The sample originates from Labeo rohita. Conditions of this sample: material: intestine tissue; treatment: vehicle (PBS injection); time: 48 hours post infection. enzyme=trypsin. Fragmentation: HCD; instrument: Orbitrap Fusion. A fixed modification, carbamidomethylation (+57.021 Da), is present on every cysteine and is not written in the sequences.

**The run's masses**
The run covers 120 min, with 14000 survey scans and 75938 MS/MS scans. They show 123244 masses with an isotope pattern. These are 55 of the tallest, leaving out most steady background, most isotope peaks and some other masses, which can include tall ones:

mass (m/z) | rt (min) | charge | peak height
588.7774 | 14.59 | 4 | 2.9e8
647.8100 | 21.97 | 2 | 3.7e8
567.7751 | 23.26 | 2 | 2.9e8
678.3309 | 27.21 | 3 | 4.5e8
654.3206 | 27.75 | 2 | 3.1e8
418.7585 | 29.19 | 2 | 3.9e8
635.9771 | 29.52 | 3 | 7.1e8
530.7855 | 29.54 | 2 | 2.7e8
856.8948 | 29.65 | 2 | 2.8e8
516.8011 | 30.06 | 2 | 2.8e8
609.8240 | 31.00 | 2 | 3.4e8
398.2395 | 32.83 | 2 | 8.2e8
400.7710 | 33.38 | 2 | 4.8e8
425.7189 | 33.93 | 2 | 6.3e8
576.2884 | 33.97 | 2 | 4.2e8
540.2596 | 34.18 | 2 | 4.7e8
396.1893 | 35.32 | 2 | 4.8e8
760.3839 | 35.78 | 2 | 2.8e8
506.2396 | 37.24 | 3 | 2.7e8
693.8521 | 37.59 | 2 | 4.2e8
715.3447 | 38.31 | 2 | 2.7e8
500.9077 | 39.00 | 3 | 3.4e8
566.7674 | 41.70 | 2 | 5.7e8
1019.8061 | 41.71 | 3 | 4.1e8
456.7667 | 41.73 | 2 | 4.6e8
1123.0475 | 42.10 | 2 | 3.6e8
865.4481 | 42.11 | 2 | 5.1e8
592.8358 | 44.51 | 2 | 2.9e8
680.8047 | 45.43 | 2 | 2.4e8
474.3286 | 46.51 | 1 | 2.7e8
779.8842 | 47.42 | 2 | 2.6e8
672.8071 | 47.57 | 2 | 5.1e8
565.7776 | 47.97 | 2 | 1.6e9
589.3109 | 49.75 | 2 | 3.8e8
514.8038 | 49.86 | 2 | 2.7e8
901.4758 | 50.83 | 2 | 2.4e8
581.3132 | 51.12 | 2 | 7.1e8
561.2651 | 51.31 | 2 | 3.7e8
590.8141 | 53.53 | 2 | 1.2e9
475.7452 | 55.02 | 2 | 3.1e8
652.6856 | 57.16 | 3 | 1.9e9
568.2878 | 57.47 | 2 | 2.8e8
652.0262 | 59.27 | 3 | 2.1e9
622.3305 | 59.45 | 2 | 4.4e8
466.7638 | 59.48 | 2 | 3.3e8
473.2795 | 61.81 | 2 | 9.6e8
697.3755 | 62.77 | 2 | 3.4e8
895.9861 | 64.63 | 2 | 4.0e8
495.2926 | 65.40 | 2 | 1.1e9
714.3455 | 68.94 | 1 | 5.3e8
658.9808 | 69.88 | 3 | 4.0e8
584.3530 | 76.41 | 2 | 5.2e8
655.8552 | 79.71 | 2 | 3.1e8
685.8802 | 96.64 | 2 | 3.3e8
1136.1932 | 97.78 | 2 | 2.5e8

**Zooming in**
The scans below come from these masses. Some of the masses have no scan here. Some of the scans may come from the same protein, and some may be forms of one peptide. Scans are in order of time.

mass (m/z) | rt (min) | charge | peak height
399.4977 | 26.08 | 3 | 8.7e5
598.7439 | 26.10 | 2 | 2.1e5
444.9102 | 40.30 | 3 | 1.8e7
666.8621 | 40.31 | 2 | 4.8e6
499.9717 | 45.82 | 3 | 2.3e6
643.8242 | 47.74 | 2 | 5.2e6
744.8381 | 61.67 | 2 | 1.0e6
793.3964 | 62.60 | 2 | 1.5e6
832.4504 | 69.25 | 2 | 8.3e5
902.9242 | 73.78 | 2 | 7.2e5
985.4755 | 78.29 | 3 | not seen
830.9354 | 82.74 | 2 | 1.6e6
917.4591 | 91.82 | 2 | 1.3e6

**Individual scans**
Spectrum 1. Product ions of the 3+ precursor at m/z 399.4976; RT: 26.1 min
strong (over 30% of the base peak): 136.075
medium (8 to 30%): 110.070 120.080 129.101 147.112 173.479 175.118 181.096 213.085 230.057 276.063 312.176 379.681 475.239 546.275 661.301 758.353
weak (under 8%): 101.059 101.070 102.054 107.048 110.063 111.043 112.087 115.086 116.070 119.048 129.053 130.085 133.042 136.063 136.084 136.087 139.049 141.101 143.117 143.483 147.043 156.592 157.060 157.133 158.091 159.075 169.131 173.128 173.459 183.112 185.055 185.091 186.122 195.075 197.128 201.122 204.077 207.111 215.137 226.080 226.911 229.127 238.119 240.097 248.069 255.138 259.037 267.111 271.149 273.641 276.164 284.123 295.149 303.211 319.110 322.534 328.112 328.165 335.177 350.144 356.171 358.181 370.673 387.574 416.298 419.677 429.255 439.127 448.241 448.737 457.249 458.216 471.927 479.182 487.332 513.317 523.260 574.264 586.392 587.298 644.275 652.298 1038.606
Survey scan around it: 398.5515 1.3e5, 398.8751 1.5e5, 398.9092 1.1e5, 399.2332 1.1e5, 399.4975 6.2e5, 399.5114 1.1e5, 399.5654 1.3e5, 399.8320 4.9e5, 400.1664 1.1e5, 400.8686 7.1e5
Candidate peptides:
1) YCDPDAYHR	almost certain
Matched peaks: y1 = 175.12, y2 = 312.18, y2++ = 156.59, y3 = 475.24, y4 = 546.28, y4++ = 273.64, y5 = 661.30, y6 = 758.35, y6++ = 379.68, b3 = 439.13, y1-NH3 = 158.09, y2-NH3 = 295.15, y3-NH3 = 458.22, y5-NH3 = 644.28, y6-H2O++ = 370.67, int(DP-CO) = 185.09, int(DP) = 213.09, int(CD-CO) = 248.07, int(CD) = 276.06, int(PDA) = 284.12, int(DPD) = 328.11, imm H = 110.07, imm R-NH3 = 112.09, imm C(cam) = 133.04, imm Y = 136.08

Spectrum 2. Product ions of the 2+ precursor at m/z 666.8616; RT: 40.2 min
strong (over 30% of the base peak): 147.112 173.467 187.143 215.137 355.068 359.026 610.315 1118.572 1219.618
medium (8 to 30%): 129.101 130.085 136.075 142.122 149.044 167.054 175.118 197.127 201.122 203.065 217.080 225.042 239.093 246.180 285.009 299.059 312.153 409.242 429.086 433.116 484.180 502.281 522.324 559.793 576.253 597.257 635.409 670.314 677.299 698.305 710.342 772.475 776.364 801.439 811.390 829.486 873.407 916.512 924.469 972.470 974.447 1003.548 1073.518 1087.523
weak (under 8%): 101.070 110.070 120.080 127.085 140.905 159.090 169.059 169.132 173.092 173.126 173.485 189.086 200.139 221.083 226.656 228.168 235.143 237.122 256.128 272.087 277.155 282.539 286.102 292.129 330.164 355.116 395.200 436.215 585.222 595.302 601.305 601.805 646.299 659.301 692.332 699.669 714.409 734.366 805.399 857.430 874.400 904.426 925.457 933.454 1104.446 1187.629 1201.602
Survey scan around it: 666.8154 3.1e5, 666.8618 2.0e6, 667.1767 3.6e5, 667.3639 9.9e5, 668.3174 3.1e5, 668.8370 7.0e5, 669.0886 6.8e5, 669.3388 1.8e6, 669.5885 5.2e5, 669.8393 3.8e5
Candidate peptides:
1) ITDSSGHILYVK	almost certain
Matched peaks: y1 = 147.11, y2 = 246.18, y3 = 409.24, y4 = 522.32, y5 = 635.41, y6 = 772.48, y7 = 829.49, y8 = 916.51, y9 = 1003.55, y9++ = 502.28, y10 = 1118.57, y10++ = 559.79, y11 = 1219.62, y11++ = 610.32, b2 = 215.14, b3 = 330.16, b7 = 698.31, b8 = 811.39, b9 = 924.47, b10 = 1087.52, y1-H2O = 129.10, y1-NH3 = 130.09, y2-H2O = 228.17, y11-H2O = 1201.60, y11-H2O++ = 601.31, y11-NH3++ = 601.81, b2-H2O = 197.13, b3-H2O = 312.15, a2 = 187.14, a7 = 670.31, int(TD-CO) = 189.09, int(DS) = 203.07, int(TD) = 217.08, int(LY) = 277.16, int(SGHI) = 395.20, imm H = 110.07, imm Y = 136.08

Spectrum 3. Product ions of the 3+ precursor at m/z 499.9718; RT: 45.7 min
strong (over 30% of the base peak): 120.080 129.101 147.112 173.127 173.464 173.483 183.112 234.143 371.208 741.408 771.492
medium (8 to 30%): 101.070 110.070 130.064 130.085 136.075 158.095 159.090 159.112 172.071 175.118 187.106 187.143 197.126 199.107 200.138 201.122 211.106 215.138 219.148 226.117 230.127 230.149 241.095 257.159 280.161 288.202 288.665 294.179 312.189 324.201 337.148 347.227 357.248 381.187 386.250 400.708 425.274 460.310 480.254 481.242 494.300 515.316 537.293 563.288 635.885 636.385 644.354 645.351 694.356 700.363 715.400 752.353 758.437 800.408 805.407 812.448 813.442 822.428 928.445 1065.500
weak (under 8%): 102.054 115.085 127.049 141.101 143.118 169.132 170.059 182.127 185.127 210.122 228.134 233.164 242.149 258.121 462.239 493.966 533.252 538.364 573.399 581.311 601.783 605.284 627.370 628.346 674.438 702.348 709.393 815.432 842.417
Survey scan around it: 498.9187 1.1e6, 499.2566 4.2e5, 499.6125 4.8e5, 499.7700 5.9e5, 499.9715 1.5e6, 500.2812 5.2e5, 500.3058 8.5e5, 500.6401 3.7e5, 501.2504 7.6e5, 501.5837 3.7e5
Candidate peptides:
1) QVGNVTKPTLIISK	almost certain
Matched peaks: y1 = 147.11, y2 = 234.14, y3 = 347.23, y4 = 460.31, y5 = 573.40, y6 = 674.44, y7 = 771.49, y7++ = 386.25, y12++ = 635.89, b2 = 228.13, y1-H2O = 129.10, y1-NH3 = 130.09, y12-NH3++ = 627.37, b2-H2O = 210.12, b2-NH3 = 211.11, b4-H2O = 381.19, b5-H2O = 480.25, b5-NH3 = 481.24, b7-H2O = 709.39, a1 = 101.07, a2 = 200.14, a3 = 257.16, precursor-H2O+++ = 493.97, int(PTL-H2O) = 294.18, int(PTL) = 312.19, int(PTLI) = 425.27, precursor-H2O+++ isotope = 494.30

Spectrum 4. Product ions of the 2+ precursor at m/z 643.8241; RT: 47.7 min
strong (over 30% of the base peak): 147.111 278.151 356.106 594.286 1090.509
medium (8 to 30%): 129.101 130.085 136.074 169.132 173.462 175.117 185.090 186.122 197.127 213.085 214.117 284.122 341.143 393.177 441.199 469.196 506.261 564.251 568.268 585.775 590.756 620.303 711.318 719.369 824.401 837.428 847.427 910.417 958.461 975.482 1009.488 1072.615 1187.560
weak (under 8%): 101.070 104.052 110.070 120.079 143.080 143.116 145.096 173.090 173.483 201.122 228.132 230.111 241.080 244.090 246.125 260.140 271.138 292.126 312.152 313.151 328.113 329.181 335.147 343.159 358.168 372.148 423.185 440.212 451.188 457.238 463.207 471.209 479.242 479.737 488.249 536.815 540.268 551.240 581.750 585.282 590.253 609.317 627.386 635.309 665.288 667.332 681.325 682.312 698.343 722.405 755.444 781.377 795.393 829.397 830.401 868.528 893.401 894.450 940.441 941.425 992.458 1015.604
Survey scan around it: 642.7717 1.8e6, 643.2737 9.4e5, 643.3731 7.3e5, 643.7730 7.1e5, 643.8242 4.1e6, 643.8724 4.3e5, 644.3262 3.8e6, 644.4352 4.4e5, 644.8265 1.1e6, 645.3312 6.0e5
Candidate peptides:
1) VPDQQVNLDMK	almost certain
Matched peaks: y1 = 147.11, y2 = 278.15, y3 = 393.18, y4 = 506.26, y5 = 620.30, y6 = 719.37, y7 = 847.43, y8 = 975.48, y8++ = 488.25, y9 = 1090.51, y10 = 1187.56, y10++ = 594.29, b2 = 197.13, b3 = 312.15, b4 = 440.21, b5 = 568.27, b6 = 667.33, b7 = 781.38, b8 = 894.45, b9 = 1009.49, y1-H2O = 129.10, y1-NH3 = 130.09, y2-H2O = 260.14, y7-NH3 = 830.40, y8-NH3 = 958.46, y8-H2O++ = 479.24, y8-NH3++ = 479.74, y10-H2O++ = 585.28, y10-NH3++ = 585.78, b4-NH3 = 423.19, b5-NH3 = 551.24, b9-NH3 = 992.46, a2 = 169.13, precursor-NH3++ = 635.31, int(PD-CO) = 185.09, int(PD) = 213.09, int(QV) = 228.13, int(DQ) = 244.09, int(PDQ) = 341.14, int(NLD) = 343.16, int(DQQ) = 372.15, int(PDQQ) = 469.20, int(PDQQVN) = 682.31, imm Q = 101.07, imm M = 104.05
Probable second peptide in the scan: NVGFIQLNRPK/2 at m/z 643.37, with b2 = 214.12, b3 = 271.14, y5 = 627.39, y6 = 755.44, y7 = 868.53, y9 = 1072.62

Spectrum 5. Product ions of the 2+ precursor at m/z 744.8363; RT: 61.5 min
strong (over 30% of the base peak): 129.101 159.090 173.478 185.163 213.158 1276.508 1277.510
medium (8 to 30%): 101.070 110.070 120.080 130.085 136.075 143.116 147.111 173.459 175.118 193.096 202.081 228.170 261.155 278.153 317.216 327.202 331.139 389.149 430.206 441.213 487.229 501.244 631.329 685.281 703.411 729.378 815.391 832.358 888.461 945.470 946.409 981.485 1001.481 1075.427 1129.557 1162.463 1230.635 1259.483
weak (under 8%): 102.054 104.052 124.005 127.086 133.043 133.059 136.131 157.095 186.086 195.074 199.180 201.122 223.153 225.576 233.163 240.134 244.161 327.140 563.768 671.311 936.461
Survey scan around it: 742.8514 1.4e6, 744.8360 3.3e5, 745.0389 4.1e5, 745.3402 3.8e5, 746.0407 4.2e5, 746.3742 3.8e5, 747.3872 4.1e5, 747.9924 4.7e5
Candidate peptides:
1) LVNSENFDEYMK	almost certain
Matched peaks: y1 = 147.11, y2 = 278.15, y3 = 441.21, y5 = 685.28, y6 = 832.36, y8 = 1075.43, y9 = 1162.46, y10 = 1276.51, b2 = 213.16, b3 = 327.20, y1-H2O = 129.10, y1-NH3 = 130.09, y10-NH3 = 1259.48, a2 = 185.16, imm E = 102.05, imm M = 104.05, imm F = 120.08, imm Y = 136.08, y10 isotope = 1277.51

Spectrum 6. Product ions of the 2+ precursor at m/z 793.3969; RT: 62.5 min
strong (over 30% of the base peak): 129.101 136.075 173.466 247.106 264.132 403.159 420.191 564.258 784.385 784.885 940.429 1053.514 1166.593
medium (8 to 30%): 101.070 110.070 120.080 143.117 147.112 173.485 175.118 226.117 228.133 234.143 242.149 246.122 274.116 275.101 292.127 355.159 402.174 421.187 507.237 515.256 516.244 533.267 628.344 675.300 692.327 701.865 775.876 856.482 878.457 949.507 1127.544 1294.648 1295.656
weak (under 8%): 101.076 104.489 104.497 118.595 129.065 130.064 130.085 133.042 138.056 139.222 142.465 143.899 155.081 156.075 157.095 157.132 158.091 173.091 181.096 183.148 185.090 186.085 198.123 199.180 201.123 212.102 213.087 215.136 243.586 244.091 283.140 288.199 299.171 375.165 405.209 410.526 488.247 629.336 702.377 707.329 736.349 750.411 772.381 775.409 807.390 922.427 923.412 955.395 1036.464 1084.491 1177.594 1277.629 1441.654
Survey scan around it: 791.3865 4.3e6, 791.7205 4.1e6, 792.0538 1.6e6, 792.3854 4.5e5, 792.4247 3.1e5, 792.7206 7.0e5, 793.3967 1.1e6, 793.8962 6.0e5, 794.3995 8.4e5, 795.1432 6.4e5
Candidate peptides:
1) QYQLLFTQGSGESK	almost certain
Matched peaks: y1 = 147.11, y2 = 234.14, y5 = 507.24, y6 = 564.26, y9 = 940.43, y10 = 1053.51, y12 = 1294.65, b2 = 292.13, b4 = 533.27, y1-H2O = 129.10, y1-NH3 = 130.09, y9-H2O = 922.43, y9-NH3 = 923.41, y12-NH3 = 1277.63, b2-H2O = 274.12, b2-NH3 = 275.10, b3-H2O = 402.17, b3-NH3 = 403.16, b4-H2O = 515.26, b4-NH3 = 516.24, b5-H2O = 628.34, b6-H2O = 775.41, a1 = 101.07, a2 = 264.13, precursor-H2O++ = 784.39, precursor-NH3++ = 784.89, int(QG-CO) = 158.09, int(QG) = 186.09, int(QL) = 242.15, int(YQL) = 405.21, imm F = 120.08, imm Y = 136.08, y12 isotope = 1295.66

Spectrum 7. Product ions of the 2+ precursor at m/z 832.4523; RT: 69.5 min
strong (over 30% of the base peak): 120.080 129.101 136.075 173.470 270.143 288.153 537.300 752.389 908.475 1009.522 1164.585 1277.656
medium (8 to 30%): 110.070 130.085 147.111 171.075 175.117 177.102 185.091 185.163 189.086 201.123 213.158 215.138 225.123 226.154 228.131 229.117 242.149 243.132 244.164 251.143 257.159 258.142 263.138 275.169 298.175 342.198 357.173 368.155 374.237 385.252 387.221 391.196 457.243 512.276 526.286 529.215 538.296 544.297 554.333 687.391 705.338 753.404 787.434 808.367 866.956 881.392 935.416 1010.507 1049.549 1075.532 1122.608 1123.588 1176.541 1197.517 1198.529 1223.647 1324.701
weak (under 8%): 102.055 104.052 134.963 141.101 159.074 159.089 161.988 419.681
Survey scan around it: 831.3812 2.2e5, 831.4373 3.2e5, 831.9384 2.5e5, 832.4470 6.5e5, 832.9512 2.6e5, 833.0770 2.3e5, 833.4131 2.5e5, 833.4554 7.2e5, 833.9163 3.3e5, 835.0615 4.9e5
Candidate peptides:
1) STVVLDGDQLVYVQK	almost certain
Matched peaks: y1 = 147.11, y2 = 275.17, y3 = 374.24, y4 = 537.30, y9 = 1049.55, y10 = 1164.59, y11 = 1277.66, b2 = 189.09, b3 = 288.15, b4 = 387.22, y1-H2O = 129.10, y1-NH3 = 130.09, y2-H2O = 257.16, y2-NH3 = 258.14, b2-H2O = 171.08, b3-H2O = 270.14, b10-H2O = 1010.51, int(DQL) = 357.17, int(YVQ) = 391.20, imm Y = 136.08

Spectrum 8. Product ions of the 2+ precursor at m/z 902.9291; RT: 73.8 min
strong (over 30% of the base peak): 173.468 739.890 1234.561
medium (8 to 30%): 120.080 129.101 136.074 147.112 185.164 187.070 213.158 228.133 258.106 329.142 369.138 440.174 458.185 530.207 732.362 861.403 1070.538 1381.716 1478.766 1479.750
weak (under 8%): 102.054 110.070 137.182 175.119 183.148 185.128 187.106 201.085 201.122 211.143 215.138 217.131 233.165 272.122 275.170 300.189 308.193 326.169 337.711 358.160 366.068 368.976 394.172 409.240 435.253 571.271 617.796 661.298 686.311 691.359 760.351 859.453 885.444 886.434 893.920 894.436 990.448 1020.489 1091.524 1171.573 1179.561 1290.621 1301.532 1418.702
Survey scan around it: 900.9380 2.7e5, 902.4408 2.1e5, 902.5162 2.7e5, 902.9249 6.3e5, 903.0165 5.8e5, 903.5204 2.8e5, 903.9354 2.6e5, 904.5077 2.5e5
Candidate peptides:
1) EAGEAIPFEEPPESFR	highly likely
Matched peaks: y1 = 175.12, y6 = 732.36, y7 = 861.40, y8 = 990.45, y10 = 1234.56, y10++ = 617.80, y12 = 1418.70, b2 = 201.09, b3 = 258.11, b5 = 458.19, b6 = 571.27, b4-H2O = 369.14, b5-H2O = 440.17, a1 = 102.05, precursor-H2O++ = 893.92, int(AGEA) = 329.14, imm F = 120.08

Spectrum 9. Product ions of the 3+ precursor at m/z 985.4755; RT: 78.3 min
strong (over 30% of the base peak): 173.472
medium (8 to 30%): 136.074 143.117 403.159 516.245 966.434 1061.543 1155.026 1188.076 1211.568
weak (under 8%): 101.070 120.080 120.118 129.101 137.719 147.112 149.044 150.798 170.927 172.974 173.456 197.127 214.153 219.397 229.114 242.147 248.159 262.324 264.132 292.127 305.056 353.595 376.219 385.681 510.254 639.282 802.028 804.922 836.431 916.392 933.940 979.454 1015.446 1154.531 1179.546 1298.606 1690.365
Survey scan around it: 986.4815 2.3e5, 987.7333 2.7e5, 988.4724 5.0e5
Candidate peptides:
1) QYQLLFTQGSGESKEEIVNYEFDTK isolated at M+1	more likely than not
2) QYQLLFTQ(+0.98)GSGESKEEIVNYEFDTK	less likely
Matched peaks (best match): y1 = 147.11, y2 = 248.16, y4 = 510.25, y7 = 916.39, y17++ = 966.43, y20++ = 1154.53, b2 = 292.13, y1-H2O = 129.10, b3-NH3 = 403.16, b4-NH3 = 516.25, b9-H2O = 1061.54, a1 = 101.07, a2 = 264.13, precursor-NH3+++ = 979.45, imm F = 120.08, imm Y = 136.07, y20++ isotope = 1155.03

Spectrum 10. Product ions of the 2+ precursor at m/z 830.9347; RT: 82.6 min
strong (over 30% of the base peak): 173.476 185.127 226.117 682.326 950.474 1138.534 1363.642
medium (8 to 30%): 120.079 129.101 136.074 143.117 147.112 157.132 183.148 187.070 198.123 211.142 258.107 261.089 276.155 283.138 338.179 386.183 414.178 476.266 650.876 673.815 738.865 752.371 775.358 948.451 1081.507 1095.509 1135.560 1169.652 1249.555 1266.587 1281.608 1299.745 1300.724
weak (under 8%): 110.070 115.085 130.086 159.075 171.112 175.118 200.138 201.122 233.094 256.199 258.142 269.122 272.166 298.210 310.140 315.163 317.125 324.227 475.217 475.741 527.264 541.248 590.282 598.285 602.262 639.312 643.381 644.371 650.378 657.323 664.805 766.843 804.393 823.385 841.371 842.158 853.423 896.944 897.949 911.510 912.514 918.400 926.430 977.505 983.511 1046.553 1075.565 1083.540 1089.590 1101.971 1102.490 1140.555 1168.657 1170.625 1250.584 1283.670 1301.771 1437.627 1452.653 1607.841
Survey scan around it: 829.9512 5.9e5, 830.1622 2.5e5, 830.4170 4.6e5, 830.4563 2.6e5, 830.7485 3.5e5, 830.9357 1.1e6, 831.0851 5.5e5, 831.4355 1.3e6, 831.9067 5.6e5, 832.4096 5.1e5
Candidate peptides:
1) LALPQGMPTFESIEK	almost certain
Matched peaks: y1 = 147.11, y2 = 276.16, y4 = 476.27, y6 = 752.37, y7 = 853.42, y8 = 950.47, y8++ = 475.74, y9 = 1081.51, y10 = 1138.53, y11 = 1266.59, y12 = 1363.64, y12++ = 682.33, y13++ = 738.87, b2 = 185.13, b3 = 298.21, y1-H2O = 129.10, y1-NH3 = 130.09, y2-H2O = 258.14, y11-NH3 = 1249.56, y12-NH3++ = 673.82, a2 = 157.13, int(PQ-CO) = 198.12, int(SI) = 201.12, int(PQ) = 226.12, int(PQG) = 283.14, int(QGM) = 317.13, int(PQGM) = 414.18, int(PTFE) = 475.22, imm F = 120.08
Probable second peptide in the scan: IPGNWFQMVSAQER/2 at m/z 831.91, with y1 = 175.12, b2 = 211.14, y5 = 590.28, y8 = 948.45, y9 = 1095.51, y12 = 1452.65

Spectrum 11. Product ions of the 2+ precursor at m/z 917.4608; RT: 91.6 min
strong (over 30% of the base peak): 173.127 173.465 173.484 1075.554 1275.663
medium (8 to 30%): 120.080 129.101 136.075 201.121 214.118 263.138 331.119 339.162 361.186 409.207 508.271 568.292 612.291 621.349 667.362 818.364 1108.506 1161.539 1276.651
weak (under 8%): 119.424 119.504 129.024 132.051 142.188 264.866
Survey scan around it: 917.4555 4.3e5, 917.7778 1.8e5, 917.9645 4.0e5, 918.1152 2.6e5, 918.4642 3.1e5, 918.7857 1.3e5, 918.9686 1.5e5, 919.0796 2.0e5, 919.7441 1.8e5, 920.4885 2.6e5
Candidate peptides:
1) SLDGGESLPVEELVFDK	highly likely
Matched peaks: y3 = 409.21, y4 = 508.27, y5 = 621.35, y9 = 1075.55, y11 = 1275.66, b2 = 201.12, y1-H2O = 129.10, a2 = 173.13, int(GGES) = 331.12, int(PVEEL) = 568.29, int(PVEELV) = 667.36, imm F = 120.08

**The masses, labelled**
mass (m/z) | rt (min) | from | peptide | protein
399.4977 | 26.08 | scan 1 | YCDPDAYHR | CCR4-NOT transcription complex subunit 3 (A0A498NA39)
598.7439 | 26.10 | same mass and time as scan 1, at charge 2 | YCDPDAYHR | CCR4-NOT transcription complex subunit 3 (A0A498NA39)
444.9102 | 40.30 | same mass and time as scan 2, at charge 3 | ITDSSGHILYVK | Transmembrane emp24 domain-containing 10 (A0A498NK70)
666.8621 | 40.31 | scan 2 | ITDSSGHILYVK | Transmembrane emp24 domain-containing 10 (A0A498NK70)
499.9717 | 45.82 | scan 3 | QVGNVTKPTLIISK | Acid sphingomyelinase-like phosphodiesterase 3a (A0ABQ8LNG0)
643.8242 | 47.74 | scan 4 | VPDQQVNLDMK | Transmembrane emp24 domain-containing 10 (A0A498NK70)
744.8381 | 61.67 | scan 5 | LVNSENFDEYMK | Acid sphingomyelinase-like phosphodiesterase 3a (A0ABQ8LNG0)
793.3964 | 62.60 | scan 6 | QYQLLFTQGSGESK | Minor histocompatibility antigen H13 isoform X2 (A0A498LEV3)
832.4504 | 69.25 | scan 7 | STVVLDGDQLVYVQK | Acid sphingomyelinase-like phosphodiesterase 3a (A0ABQ8LNG0)
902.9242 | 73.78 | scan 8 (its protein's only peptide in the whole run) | EAGEAIPFEEPPESFR | Leucine-rich PPR motif-containing protein, mitochondrial (A0A498N968) (rests on one peptide)
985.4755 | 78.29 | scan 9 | QYQLLFTQGSGESKEEIVNYEFDTK isolated at M+1 (uncertain) | Minor histocompatibility antigen H13 isoform X2 (A0A498LEV3)
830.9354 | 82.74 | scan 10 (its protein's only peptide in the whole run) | LALPQGMPTFESIEK | Plasminogen receptor (KT) (A0A498MFA2) (rests on one peptide)
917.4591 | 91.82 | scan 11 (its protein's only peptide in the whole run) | SLDGGESLPVEELVFDK | Sialidase-1 (A0ABQ8LQP5) (rests on one peptide)

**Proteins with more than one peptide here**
- Scans 2 and 4: 2 peptides of Transmembrane emp24 domain-containing 10 (ROHU_016364, A0A498NK70). These scans cover residues 63-74 and 107-117 of its 209 residues.
- Scans 3, 5 and 7: 3 peptides of Acid sphingomyelinase-like phosphodiesterase 3a (H4Q32_015041, A0ABQ8LNG0). These scans cover residues 57-68, 78-91 and 129-143 of its 569 residues.
- Scans 6 and 9: 2 peptides of Minor histocompatibility antigen H13 isoform X2 (ROHU_001341, A0A498LEV3). These scans cover residues 107-131 of its 337 residues.